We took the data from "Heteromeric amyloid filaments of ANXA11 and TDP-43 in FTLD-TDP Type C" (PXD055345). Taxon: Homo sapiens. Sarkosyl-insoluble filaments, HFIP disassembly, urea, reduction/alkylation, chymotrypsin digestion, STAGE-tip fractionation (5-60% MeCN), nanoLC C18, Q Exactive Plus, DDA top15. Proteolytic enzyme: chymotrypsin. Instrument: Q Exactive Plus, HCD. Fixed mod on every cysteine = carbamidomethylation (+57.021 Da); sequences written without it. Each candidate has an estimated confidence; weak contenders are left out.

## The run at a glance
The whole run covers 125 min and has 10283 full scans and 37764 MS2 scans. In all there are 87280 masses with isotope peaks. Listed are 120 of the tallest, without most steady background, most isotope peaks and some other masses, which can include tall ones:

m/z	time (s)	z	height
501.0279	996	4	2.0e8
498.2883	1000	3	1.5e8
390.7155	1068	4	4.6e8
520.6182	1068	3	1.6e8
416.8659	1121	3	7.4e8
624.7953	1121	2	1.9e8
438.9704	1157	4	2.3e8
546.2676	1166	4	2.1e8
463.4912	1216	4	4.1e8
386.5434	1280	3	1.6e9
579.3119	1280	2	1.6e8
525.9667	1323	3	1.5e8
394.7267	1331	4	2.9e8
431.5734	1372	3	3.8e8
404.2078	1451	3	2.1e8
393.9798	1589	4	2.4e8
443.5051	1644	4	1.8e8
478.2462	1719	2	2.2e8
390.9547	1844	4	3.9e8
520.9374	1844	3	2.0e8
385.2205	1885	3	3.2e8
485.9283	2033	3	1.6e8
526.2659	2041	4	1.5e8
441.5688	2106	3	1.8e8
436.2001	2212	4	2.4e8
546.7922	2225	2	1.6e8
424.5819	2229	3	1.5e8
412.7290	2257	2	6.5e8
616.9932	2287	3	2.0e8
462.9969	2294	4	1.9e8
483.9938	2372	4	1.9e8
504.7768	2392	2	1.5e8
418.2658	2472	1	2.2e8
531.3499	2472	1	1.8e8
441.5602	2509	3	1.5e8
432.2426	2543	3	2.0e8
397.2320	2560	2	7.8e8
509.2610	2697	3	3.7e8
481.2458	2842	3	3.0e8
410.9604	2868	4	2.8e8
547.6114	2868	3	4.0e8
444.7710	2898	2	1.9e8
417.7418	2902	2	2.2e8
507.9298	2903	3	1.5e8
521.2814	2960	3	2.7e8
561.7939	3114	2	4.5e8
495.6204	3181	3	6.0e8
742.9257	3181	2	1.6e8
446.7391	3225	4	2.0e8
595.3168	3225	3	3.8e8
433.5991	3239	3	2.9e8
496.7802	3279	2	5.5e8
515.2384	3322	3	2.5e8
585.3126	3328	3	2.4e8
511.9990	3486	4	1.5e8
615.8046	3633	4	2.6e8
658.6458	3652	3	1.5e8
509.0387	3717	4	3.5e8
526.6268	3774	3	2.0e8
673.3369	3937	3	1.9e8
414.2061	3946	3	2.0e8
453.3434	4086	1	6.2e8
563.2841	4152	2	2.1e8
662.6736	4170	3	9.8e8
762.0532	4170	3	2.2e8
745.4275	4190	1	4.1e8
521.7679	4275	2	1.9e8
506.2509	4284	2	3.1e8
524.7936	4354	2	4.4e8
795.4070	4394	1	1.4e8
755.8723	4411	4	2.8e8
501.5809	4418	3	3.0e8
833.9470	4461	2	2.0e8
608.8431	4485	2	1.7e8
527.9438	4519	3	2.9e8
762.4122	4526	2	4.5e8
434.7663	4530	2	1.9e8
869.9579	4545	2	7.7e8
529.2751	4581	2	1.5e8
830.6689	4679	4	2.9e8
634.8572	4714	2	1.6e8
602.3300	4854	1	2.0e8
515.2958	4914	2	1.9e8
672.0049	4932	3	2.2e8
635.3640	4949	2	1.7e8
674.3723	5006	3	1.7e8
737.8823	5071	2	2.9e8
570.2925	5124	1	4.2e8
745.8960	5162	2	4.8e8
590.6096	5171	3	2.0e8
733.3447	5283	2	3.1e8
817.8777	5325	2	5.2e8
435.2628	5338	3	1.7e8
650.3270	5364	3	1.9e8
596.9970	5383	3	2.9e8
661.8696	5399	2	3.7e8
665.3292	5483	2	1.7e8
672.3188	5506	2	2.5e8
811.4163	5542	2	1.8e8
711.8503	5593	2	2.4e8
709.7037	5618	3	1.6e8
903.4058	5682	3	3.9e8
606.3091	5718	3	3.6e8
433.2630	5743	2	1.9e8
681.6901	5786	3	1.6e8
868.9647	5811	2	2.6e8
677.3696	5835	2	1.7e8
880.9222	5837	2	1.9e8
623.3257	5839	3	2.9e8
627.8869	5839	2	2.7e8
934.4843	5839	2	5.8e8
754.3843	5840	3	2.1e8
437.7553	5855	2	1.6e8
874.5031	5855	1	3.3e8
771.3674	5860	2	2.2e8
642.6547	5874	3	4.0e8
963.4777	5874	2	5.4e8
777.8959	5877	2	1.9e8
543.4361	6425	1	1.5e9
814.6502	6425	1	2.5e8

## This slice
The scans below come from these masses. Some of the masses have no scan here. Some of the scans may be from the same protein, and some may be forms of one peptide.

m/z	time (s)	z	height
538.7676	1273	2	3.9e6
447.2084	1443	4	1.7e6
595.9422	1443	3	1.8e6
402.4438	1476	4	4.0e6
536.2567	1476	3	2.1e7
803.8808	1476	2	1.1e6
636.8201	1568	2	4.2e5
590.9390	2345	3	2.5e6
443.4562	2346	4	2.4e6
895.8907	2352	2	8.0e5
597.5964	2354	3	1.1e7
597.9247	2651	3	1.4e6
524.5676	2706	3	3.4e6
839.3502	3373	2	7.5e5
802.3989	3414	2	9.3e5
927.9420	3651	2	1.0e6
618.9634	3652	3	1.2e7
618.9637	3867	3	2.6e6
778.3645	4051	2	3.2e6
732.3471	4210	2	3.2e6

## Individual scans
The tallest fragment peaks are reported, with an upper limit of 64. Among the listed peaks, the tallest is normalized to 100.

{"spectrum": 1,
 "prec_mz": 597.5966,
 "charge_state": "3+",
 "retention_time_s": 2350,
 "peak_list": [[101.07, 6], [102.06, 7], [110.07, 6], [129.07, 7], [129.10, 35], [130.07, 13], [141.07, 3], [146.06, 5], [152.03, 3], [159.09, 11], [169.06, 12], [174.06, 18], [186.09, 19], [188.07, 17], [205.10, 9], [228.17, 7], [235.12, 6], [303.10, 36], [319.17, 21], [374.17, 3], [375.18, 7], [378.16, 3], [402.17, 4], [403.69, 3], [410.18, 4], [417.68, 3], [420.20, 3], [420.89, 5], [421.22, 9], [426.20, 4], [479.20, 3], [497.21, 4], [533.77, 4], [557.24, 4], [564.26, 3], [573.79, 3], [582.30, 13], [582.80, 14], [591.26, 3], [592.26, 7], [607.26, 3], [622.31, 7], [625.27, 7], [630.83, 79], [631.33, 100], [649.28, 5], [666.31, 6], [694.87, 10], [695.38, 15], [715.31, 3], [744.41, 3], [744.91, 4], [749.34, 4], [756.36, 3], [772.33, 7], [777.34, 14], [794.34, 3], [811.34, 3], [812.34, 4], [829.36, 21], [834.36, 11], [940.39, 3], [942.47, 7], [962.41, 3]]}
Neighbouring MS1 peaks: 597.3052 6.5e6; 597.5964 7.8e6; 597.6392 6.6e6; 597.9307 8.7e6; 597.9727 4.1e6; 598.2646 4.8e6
Assigned peaks:
- y1, 205.10
- y4, 557.24
- y6, 715.31
- y7, 772.33
- y8, 829.36
- b2, 186.09
- b4, 420.20
- b7, 591.26
- b8, 777.34
- b9, 834.36
- b9++, 417.68
- b10, 962.41
- y7-NH3++, 378.16
- y8-H2O, 811.34
- y8-NH3, 812.34
- y9-NH3, 940.39
- y16-H2O++, 794.34
- b2-NH3, 169.06
- a8, 749.34
- int PHGGGW, 592.26
- imm Q, 101.07
- imm H, 110.07
- imm W, 159.09
Hits: {"GQPHGGGWGQGGGTHSQW": "confident, 99%"}
Source protein: Major prion protein (PRNP, P04156)

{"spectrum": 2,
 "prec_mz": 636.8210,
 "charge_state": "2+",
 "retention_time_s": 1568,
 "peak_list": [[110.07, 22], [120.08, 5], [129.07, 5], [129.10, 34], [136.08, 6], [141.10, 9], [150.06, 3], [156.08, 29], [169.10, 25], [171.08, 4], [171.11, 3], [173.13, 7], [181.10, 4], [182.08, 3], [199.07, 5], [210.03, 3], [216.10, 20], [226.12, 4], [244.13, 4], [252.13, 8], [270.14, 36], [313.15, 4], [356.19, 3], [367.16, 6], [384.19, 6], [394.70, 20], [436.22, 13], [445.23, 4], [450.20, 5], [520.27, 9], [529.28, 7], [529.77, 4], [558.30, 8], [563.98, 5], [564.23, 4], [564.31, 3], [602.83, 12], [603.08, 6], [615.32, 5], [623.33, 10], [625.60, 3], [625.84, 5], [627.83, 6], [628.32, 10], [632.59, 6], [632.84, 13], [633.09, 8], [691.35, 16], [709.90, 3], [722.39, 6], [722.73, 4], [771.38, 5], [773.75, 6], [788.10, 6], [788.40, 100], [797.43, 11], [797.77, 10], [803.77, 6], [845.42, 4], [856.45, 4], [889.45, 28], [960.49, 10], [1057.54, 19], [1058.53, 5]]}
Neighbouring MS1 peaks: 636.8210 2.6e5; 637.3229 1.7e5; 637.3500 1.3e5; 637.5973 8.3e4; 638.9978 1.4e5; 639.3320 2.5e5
Assigned peaks:
- y1, 182.08
- y3, 367.16
- y6, 691.35
- y7, 788.40
- y7++, 394.70
- y8, 889.45
- y8++, 445.23
- y9, 960.49
- y10, 1057.54
- y10++, 529.28
- b2, 216.10
- b3, 313.15
- b4, 384.19
- y7-NH3, 771.38
- y8-H2O++, 436.22
- y10-H2O++, 520.27
- b2-NH3, 199.07
- a4, 356.19
- int PA-CO, 141.10
- int PA, 169.10
- int PAT-H2O, 252.13
- int PAT, 270.14
- imm Y, 136.08
Hits: {"TNPATPPARGQY": "confident, 99%"}
Source protein: PiggyBac transposable element-derived protein 5 (PGBD5, Q8N414)

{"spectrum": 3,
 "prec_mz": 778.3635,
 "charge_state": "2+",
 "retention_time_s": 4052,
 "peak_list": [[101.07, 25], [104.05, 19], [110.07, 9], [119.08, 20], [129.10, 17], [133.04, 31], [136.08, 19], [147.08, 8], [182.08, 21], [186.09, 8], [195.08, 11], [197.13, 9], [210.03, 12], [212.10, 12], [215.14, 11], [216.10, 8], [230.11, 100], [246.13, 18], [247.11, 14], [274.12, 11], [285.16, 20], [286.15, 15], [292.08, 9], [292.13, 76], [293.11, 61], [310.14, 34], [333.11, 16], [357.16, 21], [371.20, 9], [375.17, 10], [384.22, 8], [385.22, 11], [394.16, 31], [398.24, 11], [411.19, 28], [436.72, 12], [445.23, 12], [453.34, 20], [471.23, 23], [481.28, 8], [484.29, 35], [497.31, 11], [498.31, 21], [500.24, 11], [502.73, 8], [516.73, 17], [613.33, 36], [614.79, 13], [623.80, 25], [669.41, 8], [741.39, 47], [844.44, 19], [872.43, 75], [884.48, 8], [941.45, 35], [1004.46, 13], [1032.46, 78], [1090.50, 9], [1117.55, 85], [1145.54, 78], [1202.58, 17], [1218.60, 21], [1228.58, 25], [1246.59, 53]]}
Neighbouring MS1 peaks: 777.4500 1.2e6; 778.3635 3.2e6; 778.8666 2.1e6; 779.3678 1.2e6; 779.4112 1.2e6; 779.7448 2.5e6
Assigned peaks:
- y1, 182.08
- y2, 310.14
- y3, 411.19
- b3, 385.22
- b4, 484.29
- b5, 613.33
- b6, 741.39
- b6++, 371.20
- b7, 872.43
- b7++, 436.72
- b8, 1032.46
- b8++, 516.73
- b9, 1145.54
- b10, 1246.59
- b10++, 623.80
- y2-H2O, 292.13
- y2-NH3, 293.11
- y3-NH3, 394.16
- b10-H2O, 1228.58
- b10-H2O++, 614.79
- a7, 844.44
- a8, 1004.46
- a9, 1117.55
- a10, 1218.60
- int IT-H2O, 197.13
- int TQ-H2O, 212.10
- int IT, 215.14
- int TQ, 230.11
- int CI-CO, 246.13
- int CI, 274.12
- int MC, 292.08
- int CIT-H2O, 357.16
- int CIT, 375.17
- imm Q, 101.07
- imm M, 104.05
- imm C(cam), 133.04
- imm Y, 136.08
Hits: {"ERVVEQMCITQY": "confident, 98%"}
Source protein: Major prion protein (PRNP, P04156)

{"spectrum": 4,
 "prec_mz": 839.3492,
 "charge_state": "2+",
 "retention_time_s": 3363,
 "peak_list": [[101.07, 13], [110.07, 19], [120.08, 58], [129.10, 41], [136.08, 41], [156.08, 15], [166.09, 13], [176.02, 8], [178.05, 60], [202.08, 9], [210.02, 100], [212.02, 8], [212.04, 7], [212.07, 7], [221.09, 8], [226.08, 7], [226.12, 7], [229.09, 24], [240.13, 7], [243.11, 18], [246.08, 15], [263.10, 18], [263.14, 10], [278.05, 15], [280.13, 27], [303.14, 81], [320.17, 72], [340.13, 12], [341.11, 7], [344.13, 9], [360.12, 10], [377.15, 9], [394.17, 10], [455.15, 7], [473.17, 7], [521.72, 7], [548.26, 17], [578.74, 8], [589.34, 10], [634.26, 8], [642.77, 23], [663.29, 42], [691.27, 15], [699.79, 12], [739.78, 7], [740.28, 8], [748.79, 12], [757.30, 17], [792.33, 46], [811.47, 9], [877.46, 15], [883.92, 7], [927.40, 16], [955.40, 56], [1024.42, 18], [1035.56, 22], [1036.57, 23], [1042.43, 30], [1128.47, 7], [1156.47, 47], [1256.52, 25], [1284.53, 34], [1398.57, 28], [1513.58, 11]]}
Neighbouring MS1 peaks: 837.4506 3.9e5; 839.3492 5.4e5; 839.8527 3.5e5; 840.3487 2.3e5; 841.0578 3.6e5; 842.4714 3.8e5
Assigned peaks:
- y1, 166.09
- y2, 280.13
- y3, 394.17
- b2, 320.17
- b4, 548.26
- b5, 663.29
- b6, 792.33
- b7, 955.40
- b8, 1042.43
- b9, 1156.47
- b9++, 578.74
- b10, 1284.53
- b10++, 642.77
- b11, 1398.57
- b11++, 699.79
- y2-NH3, 263.10
- y3-NH3, 377.15
- b2-NH3, 303.14
- b8-H2O, 1024.42
- b10-NH3++, 634.26
- b11-NH3++, 691.27
- a7, 927.40
- a9, 1128.47
- int SN, 202.08
- int NN, 229.09
- int NQ, 243.11
- int PMD, 344.13
- int PMDE, 473.17
- imm Q, 101.07
- imm F, 120.08
- imm Y, 136.08
Hits: {"YRPMDEYSNQNNF": "confident, 99%"}
Source protein: Major prion protein (PRNP, P04156)

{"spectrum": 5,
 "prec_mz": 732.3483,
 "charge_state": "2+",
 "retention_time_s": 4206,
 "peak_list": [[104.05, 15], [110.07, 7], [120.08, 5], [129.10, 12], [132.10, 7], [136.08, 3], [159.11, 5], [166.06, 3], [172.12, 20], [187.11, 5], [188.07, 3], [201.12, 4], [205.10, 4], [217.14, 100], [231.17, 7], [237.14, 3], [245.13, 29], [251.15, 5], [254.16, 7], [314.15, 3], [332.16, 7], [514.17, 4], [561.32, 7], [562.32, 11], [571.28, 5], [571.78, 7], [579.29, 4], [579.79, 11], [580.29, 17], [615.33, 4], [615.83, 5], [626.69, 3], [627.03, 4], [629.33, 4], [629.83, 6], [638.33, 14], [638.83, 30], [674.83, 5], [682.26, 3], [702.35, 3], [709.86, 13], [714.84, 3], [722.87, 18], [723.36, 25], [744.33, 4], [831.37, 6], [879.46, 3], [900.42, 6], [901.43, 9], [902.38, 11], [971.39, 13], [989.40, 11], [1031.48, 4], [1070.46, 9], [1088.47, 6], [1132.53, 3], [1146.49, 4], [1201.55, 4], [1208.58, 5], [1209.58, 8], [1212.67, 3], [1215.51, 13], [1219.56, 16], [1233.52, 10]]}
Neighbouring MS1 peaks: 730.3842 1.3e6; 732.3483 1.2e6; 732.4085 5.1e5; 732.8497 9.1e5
Assigned peaks:
- y1, 132.10
- y2, 231.17
- y6, 744.33
- y7, 831.37
- y9, 1031.48
- y10, 1132.53
- y11, 1219.56
- b2, 245.13
- b3, 332.16
- b10, 1146.49
- b11, 1233.52
- y11-H2O, 1201.55
- b3-H2O, 314.15
- b7-H2O, 702.35
- b11-H2O, 1215.51
- a2, 217.14
- imm M, 104.05
- imm H, 110.07
Hits: {"MISTSISHCESVL": "confident, 99%"}
Source protein: PiggyBac transposable element-derived protein 5 (PGBD5, Q8N414)

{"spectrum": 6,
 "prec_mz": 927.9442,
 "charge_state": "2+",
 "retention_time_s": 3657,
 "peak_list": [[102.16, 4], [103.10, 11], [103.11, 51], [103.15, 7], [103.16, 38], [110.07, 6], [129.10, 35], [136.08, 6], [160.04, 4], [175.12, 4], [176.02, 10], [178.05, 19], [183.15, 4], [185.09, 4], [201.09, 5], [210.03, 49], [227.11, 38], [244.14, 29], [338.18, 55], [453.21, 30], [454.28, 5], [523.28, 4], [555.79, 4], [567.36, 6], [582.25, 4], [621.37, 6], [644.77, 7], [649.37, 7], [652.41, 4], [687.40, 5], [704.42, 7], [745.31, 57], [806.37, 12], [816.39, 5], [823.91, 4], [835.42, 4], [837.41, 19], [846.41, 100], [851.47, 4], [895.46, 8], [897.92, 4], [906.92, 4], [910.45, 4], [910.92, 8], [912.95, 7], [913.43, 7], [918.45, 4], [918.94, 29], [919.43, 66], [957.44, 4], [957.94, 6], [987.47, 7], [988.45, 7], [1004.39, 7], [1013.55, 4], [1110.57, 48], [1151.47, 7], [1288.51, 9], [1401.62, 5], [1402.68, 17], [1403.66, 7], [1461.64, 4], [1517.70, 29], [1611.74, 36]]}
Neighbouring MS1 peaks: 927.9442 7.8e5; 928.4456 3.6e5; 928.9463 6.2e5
Assigned peaks:
- y2, 338.18
- y3, 453.21
- y4, 582.25
- y5, 745.31
- y8, 1004.39
- y9, 1151.47
- y10, 1288.51
- y10++, 644.77
- y11, 1401.62
- y13, 1611.74
- y13++, 806.37
- b2, 244.14
- b4, 454.28
- b5, 567.36
- b6, 704.42
- b7, 851.47
- b10, 1110.57
- b10++, 555.79
- b12, 1402.68
- b13, 1517.70
- b14++, 837.41
- b2-NH3, 227.11
- b6-NH3, 687.40
- precursor-H2O++, 918.94
- precursor-NH3++, 919.43
- imm H, 110.07
- imm Y, 136.08
Hits: {"SRPIIHFGSDYEDRY": "confident, 99%"}
Source protein: Major prion protein (PRNP, P04156)

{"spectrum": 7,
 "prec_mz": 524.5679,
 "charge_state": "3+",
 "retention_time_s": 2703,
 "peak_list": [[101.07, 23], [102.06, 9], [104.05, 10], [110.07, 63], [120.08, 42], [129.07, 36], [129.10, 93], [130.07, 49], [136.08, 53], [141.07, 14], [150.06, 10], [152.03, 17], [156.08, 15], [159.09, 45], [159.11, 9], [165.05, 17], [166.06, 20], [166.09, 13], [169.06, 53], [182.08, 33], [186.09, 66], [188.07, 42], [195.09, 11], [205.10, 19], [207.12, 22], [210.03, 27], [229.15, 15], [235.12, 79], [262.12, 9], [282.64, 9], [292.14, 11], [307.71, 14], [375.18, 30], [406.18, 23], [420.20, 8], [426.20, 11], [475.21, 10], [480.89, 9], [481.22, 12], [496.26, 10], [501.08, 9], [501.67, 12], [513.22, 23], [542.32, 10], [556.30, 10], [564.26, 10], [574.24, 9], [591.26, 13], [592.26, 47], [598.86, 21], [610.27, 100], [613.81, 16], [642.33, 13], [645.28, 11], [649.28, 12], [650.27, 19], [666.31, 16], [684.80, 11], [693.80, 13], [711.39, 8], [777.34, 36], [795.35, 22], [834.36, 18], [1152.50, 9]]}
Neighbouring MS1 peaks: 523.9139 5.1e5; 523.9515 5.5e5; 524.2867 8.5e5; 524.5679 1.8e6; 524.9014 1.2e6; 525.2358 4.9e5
Assigned peaks:
- y1, 205.10
- y2, 262.12
- y5, 513.22
- y6, 610.27
- y8, 795.35
- y12, 1152.50
- y13++, 645.28
- y14++, 693.80
- b2, 186.09
- b4, 420.20
- b7, 591.26
- b8, 777.34
- b9, 834.36
- b2-NH3, 169.06
- b7-NH3, 574.24
- int PHG, 292.14
- int PHGGG, 406.18
- int PHGGGW, 592.26
- imm Q, 101.07
- imm H, 110.07
- imm W, 159.09
Hits: {"GQPHGGGWGQPHGGGW": "confident, 99%"}
Source protein: Major prion protein (PRNP, P04156)

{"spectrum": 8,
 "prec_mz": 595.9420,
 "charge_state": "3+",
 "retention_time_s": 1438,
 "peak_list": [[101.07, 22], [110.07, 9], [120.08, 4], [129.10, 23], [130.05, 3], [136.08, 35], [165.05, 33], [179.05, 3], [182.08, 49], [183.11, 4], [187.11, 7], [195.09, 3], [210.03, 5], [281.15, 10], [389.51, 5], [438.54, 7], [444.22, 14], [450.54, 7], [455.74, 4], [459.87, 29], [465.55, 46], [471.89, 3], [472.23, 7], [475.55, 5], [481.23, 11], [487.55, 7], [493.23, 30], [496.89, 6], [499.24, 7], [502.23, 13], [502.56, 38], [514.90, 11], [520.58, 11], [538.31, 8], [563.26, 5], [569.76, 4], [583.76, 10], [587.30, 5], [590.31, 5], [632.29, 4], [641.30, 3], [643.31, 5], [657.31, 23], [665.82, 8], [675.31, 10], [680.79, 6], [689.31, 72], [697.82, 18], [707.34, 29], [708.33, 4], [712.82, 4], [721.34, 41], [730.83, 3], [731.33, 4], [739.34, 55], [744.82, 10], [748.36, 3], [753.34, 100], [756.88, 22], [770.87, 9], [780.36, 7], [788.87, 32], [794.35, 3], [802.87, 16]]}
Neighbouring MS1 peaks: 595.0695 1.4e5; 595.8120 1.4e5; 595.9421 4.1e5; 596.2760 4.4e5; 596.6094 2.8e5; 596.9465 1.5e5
Assigned peaks:
- y1, 182.08
- y2, 281.15
- b4, 563.26
- b7++, 502.23
- b8++, 583.76
- b9++, 632.29
- b10++, 689.31
- b11++, 753.34
- b12++, 802.87
- b10-NH3++, 680.79
- b11-NH3++, 744.82
- b12-NH3++, 794.35
- imm Q, 101.07
- imm H, 110.07
- imm Y, 136.08
Hits: {"YRENM(ox)HRYPNQVY": "confident, 98%"}
Source protein: Major prion protein (PRNP, P04156)

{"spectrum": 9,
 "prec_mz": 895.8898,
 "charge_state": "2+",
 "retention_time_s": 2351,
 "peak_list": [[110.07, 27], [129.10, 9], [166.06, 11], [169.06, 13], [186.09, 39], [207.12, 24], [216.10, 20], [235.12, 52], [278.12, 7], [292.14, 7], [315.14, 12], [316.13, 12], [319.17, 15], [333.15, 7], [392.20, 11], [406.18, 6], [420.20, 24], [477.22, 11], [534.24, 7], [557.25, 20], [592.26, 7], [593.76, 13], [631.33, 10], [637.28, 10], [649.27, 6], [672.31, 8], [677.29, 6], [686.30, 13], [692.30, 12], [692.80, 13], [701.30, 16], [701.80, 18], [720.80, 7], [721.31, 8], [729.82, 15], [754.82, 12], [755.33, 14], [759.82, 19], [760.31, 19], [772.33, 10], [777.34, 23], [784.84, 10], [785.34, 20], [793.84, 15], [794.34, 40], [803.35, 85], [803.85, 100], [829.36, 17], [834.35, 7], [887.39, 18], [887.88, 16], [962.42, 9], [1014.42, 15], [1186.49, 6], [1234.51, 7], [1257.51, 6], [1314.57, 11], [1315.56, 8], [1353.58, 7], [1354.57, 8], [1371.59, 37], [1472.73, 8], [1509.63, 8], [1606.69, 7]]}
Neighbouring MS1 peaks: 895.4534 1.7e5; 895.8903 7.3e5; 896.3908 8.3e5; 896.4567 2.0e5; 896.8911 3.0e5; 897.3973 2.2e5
Same neutral mass as scan 1, at another charge and at about the same time. Recurring here: scan 1's b2, b4, b8, b9, b10, y4, y7 and y8.
Assigned peaks:
- y2, 333.15
- y4, 557.25
- y7, 772.33
- y8, 829.36
- y15++, 754.82
- y16++, 803.35
- b2, 186.09
- b4, 420.20
- b5, 477.22
- b6, 534.24
- b8, 777.34
- b9, 834.35
- b10, 962.42
- b15, 1371.59
- b15++, 686.30
- b16++, 729.82
- b17++, 793.84
- y2-H2O, 315.14
- y2-NH3, 316.13
- y13-NH3++, 649.27
- y16-H2O++, 794.34
- b2-NH3, 169.06
- b8-NH3, 760.31
- b15-H2O, 1353.58
- b15-NH3, 1354.57
- b15-H2O++, 677.29
- b16-H2O++, 720.80
- b17-H2O++, 784.84
- b17-NH3++, 785.34
- a4, 392.20
- int PH-CO, 207.12
- int SQ, 216.10
- int PH, 235.12
- int PHG, 292.14
- int PHGGG, 406.18
- int PHGGGW, 592.26
- imm H, 110.07
- b16-H2O++ iso1, 721.31
- y15++ iso1, 755.33
- y16++ iso1, 803.85
Hits: {"GQPHGGGWGQGGGTHSQW": "confident, 99%"}
Source protein: Major prion protein (PRNP, P04156)

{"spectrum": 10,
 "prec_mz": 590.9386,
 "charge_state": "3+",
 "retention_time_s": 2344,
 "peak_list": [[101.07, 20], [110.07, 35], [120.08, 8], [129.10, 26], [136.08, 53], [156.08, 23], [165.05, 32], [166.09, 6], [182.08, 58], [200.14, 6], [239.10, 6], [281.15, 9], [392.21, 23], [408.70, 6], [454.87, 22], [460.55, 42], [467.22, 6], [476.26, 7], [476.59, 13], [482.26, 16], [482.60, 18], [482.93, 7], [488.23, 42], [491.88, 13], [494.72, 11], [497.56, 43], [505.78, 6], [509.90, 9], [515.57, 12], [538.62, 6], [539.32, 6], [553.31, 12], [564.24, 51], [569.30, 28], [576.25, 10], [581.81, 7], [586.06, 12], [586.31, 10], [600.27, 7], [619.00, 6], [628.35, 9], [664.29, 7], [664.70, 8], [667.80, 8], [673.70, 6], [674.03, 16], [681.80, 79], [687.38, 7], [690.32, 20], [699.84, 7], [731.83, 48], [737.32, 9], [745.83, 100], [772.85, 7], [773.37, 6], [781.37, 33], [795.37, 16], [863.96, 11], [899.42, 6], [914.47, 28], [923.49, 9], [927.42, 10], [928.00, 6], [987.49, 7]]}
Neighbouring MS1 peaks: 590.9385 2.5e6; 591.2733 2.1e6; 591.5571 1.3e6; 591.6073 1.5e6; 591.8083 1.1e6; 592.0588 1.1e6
Compared with scan 8, the neutral mass is about 15.01 Da lighter. Shared peaks include that scan's y1 and y2. Shifted by that mass, divided by the ion's charge: scan 8's b7++ to 494.72, b8++ to 576.25, b10++ to 681.80, b11++ to 745.83, b12++ to 795.37.
Assigned peaks:
- y1, 182.08
- y2, 281.15
- b4, 564.24
- b7++, 494.72
- b8++, 576.25
- b10++, 681.80
- b11++, 745.83
- b12++, 795.37
- b11-NH3++, 737.32
- imm Q, 101.07
- imm H, 110.07
- imm Y, 136.08
Hits: {"YREN(deam)MHRYPNQVY": "confident, 98%"}
Source protein: Major prion protein (PRNP, P04156)

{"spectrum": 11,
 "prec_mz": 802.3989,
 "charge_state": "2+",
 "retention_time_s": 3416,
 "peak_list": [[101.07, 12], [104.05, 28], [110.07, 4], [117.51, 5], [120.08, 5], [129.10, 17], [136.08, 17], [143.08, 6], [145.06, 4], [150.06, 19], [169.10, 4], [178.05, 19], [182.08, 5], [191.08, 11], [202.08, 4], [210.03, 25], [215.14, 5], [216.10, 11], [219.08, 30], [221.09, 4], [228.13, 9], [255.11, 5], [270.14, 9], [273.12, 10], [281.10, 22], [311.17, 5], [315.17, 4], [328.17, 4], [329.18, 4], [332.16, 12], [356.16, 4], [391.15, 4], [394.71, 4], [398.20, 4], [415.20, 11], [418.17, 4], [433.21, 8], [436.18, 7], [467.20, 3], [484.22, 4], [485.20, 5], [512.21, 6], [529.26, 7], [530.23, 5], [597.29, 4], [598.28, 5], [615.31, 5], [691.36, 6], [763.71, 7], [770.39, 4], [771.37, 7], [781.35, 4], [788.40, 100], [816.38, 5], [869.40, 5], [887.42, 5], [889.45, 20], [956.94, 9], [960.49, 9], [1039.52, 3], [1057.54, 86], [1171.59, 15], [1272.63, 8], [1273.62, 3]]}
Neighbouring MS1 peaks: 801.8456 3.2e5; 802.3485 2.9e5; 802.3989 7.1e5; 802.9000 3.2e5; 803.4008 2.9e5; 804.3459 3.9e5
Against scan 2, the neutral mass is about 331.16 Da heavier. Recurring here: scan 2's y1, y7, y7++, y8, y9 and y10.
Assigned peaks:
- y1, 182.08
- y7, 788.40
- y7++, 394.71
- y8, 889.45
- y9, 960.49
- y10, 1057.54
- y11, 1171.59
- y12, 1272.63
- b2, 219.08
- b3, 332.16
- b4, 433.21
- b8, 816.38
- y7-NH3, 771.37
- y10-H2O, 1039.52
- b4-H2O, 415.20
- b5-NH3, 530.23
- a2, 191.08
- int PA, 169.10
- int LT, 215.14
- int TN, 216.10
- int PAT, 270.14
- int LTN-H2O, 311.17
- int LTN, 329.18
- imm Q, 101.07
- imm M, 104.05
- imm Y, 136.08
Hits: {"SMLTNPATPPARGQY": "confident, 99%"}
Source protein: PiggyBac transposable element-derived protein 5 (PGBD5, Q8N414)

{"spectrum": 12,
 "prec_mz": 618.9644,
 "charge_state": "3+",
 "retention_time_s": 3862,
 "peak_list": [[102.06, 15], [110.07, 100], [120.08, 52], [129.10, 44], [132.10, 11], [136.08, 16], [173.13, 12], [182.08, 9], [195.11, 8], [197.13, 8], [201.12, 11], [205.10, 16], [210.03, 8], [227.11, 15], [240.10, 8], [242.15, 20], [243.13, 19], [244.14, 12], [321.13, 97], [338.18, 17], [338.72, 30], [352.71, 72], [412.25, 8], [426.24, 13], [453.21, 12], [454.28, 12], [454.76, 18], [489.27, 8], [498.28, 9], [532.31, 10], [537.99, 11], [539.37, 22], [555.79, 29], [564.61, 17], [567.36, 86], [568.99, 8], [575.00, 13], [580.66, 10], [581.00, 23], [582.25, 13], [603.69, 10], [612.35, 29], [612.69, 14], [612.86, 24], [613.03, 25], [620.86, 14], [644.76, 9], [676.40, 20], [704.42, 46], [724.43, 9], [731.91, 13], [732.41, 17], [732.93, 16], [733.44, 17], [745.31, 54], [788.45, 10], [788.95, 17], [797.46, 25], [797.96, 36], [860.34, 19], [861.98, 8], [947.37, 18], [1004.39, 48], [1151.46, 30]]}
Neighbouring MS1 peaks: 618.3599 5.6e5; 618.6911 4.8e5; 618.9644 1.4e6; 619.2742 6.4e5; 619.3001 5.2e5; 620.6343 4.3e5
The same neutral mass as scan 6, at another charge, but 3 min later. Shared peaks include that scan's b10++, y2, y3, y4, y5, y8, y9 and y10++.
Assigned peaks:
- y1, 182.08
- y2, 338.18
- y3, 453.21
- y4, 582.25
- y5, 745.31
- y6, 860.34
- y7, 947.37
- y8, 1004.39
- y9, 1151.46
- y10++, 644.76
- b2, 244.14
- b4, 454.28
- b5, 567.36
- b6, 704.42
- b6++, 352.71
- b7++, 426.24
- b8++, 454.76
- b9++, 498.28
- b10++, 555.79
- b2-NH3, 227.11
- b9-H2O++, 489.27
- a5, 539.37
- int FG, 205.10
- imm E, 102.06
- imm H, 110.07
- imm F, 120.08
- imm Y, 136.08
Hits: {"SRPIIHFGSDYEDRY": "confident, 99%"}
Source protein: Major prion protein (PRNP, P04156)

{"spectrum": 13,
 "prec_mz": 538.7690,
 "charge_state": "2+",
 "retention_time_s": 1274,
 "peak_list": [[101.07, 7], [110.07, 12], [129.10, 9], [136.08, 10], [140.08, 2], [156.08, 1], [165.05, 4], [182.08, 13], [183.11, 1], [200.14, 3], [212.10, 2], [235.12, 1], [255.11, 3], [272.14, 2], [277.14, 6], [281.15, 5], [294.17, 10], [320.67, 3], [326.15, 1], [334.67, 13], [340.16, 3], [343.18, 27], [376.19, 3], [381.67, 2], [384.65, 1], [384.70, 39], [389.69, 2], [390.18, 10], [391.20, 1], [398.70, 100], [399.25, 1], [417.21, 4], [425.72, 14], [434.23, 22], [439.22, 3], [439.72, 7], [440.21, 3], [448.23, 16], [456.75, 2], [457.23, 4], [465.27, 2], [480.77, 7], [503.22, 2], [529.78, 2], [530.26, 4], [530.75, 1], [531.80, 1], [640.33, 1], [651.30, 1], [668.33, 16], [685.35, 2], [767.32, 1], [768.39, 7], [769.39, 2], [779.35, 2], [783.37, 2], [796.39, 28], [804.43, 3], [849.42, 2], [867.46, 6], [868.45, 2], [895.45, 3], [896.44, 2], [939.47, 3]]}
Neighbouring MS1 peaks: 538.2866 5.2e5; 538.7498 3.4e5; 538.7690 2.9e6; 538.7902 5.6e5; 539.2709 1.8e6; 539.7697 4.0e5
Compared with scan 10, this peptide measures about 694.27 Da lighter. The peaks in common include scan 10's y1 and y2. Shifted by that mass, divided by the ion's charge: that scan's b10++ to 334.67 (b5++ here), b11++ to 398.70 (b6++ here), b12++ to 448.23 (b7++ here).
Assigned peaks:
- y1, 182.08
- y2, 281.15
- y6, 783.37
- y7, 939.47
- b2, 294.17
- b3, 457.23
- b5, 668.33
- b5++, 334.67
- b6, 796.39
- b6++, 398.70
- b7, 895.45
- b7++, 448.23
- y3-H2O, 391.20
- b2-NH3, 277.14
- b3-H2O, 439.22
- b5-NH3, 651.30
- b5-NH3++, 326.15
- b6-H2O++, 389.69
- b6-NH3++, 390.18
- b7-NH3++, 439.72
- a5, 640.33
- a6, 768.39
- a7, 867.46
- int PN, 212.10
- int PNQ, 340.16
- int YPNQ, 503.22
- imm Q, 101.07
- imm H, 110.07
- imm Y, 136.08
Hits: {"HRYPNQVY": "confident, 99%"}
Source protein: Major prion protein (PRNP, P04156)

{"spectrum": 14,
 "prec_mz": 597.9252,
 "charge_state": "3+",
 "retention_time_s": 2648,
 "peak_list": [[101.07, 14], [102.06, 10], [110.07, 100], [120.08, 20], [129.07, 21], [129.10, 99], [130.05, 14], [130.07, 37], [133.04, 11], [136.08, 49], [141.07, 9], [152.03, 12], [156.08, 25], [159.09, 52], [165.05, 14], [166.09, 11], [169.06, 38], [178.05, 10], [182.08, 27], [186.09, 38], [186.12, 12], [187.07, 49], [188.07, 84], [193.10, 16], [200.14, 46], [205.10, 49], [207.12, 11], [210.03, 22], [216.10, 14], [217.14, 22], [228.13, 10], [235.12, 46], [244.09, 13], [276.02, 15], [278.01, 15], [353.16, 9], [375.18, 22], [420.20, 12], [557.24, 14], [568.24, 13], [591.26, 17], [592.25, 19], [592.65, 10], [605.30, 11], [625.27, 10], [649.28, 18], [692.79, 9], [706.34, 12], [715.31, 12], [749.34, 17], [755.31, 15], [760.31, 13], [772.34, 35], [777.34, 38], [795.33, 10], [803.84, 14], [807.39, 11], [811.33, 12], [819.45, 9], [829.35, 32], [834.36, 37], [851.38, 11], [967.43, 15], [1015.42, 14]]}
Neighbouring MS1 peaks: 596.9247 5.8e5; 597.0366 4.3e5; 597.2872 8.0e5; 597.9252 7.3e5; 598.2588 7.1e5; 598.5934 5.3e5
Compared with scan 1, the neutral mass is about 0.99 Da heavier. The peaks in common include scan 1's b7, b8, b9, y1, y4, y6, y7 and y8.
Assigned peaks:
- y1, 205.10
- y4, 557.24
- y6, 715.31
- y7, 772.34
- y8, 829.35
- y10, 1015.42
- y15++, 755.31
- y16++, 803.84
- b2, 186.09
- b4, 420.20
- b7, 591.26
- b8, 777.34
- b9, 834.36
- y8-H2O, 811.33
- y13-H2O++, 649.28
- y16-NH3++, 795.33
- b2-NH3, 169.06
- b8-NH3, 760.31
- a8, 749.34
- precursor-NH3+++, 592.25
- int GGT, 216.10
- int GQ(deam)G, 244.09
- int HSQ, 353.16
- imm Q, 101.07
- imm H, 110.07
- imm W, 159.09
Hits: {"GQPHGGGWGQ(deam)GGGTHSQW": "confident, 99%"}
Source protein: Major prion protein (PRNP, P04156)

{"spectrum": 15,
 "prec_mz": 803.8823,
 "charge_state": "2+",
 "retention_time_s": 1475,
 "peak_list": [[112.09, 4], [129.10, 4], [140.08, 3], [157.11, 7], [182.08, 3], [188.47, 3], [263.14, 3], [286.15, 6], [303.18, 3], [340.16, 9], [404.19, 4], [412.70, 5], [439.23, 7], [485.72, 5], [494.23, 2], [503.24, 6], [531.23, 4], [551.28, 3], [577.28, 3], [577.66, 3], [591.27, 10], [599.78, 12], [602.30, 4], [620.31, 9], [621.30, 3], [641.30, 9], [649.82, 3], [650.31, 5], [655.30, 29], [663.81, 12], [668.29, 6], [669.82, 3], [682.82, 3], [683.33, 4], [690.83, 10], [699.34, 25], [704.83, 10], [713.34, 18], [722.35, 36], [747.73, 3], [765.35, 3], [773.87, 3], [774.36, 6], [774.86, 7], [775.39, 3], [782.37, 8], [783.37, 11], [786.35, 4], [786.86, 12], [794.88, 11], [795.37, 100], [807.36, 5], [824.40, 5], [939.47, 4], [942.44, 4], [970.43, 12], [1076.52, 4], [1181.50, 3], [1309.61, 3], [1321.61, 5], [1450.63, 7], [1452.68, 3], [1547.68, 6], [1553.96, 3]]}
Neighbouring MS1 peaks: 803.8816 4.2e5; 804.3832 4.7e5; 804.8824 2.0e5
Relative to scan 13, this peptide measures about 530.23 Da heavier. The peaks in common include scan 13's y1, y6 and y7. Moved by the same mass, divided by the ion's charge: scan 13's b2 to 824.40 (b6 here), b5++ to 599.78 (b9++ here), b6++ to 663.81 (b10++ here), b7++ to 713.34 (b11++ here).
Assigned peaks:
- y1, 182.08
- y5, 620.31
- y6, 783.37
- y7, 939.47
- y8, 1076.52
- y10, 1321.61
- y11, 1450.63
- b2, 286.15
- b4, 531.23
- b5, 668.29
- b6, 824.40
- b6++, 412.70
- b7++, 494.23
- b9++, 599.78
- b10++, 663.81
- b11++, 713.34
- y2-H2O, 263.14
- b6-NH3, 807.36
- b6-NH3++, 404.19
- b7-NH3, 970.43
- b7-NH3++, 485.72
- b9-NH3++, 591.27
- b10-NH3++, 655.30
- b11-NH3++, 704.83
- a4, 503.24
- precursor-H2O++, 794.88
- precursor-NH3++, 795.37
- int PNQ, 340.16
- int PNQV, 439.23
- imm R-NH3, 112.09
Hits: {"RENMHRYPNQVY": "confident, 99%"}
Source protein: Major prion protein (PRNP, P04156)

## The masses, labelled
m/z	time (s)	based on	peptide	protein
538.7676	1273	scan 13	HRYPNQVY	PRNP
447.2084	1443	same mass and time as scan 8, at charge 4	YRENM(ox)HRYPNQVY	PRNP
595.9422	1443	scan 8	YRENM(ox)HRYPNQVY	PRNP
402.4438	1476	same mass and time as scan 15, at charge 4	RENMHRYPNQVY	PRNP
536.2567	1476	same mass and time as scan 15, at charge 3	RENMHRYPNQVY	PRNP
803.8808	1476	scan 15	RENMHRYPNQVY	PRNP
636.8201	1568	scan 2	TNPATPPARGQY	PGBD5
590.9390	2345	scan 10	YREN(deam)MHRYPNQVY	PRNP
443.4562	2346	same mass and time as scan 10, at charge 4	YREN(deam)MHRYPNQVY	PRNP
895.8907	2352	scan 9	GQPHGGGWGQGGGTHSQW	PRNP
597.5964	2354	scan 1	GQPHGGGWGQGGGTHSQW	PRNP
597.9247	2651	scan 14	GQPHGGGWGQ(deam)GGGTHSQW	PRNP
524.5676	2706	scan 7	GQPHGGGWGQPHGGGW	PRNP
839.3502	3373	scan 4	YRPMDEYSNQNNF	PRNP
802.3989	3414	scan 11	SMLTNPATPPARGQY	PGBD5
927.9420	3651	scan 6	SRPIIHFGSDYEDRY	PRNP
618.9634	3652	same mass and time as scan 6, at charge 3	SRPIIHFGSDYEDRY	PRNP
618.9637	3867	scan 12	SRPIIHFGSDYEDRY	PRNP
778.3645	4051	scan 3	ERVVEQMCITQY	PRNP
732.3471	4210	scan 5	MISTSISHCESVL	PGBD5

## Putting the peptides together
- Scans 1, 3, 4, 6, 7, 8, 9, 10, 12, 13, 14 and 15: 8 peptides of Major prion protein (PRNP, P04156). These scans cover residues 58-73, 82-99, 135-175 and 207-218 of its 253 residues.
- Scans 2, 5 and 11: 3 peptides of PiggyBac transposable element-derived protein 5 (PGBD5, Q8N414). These scans cover residues 174-186 and 379-393 of its 524 residues.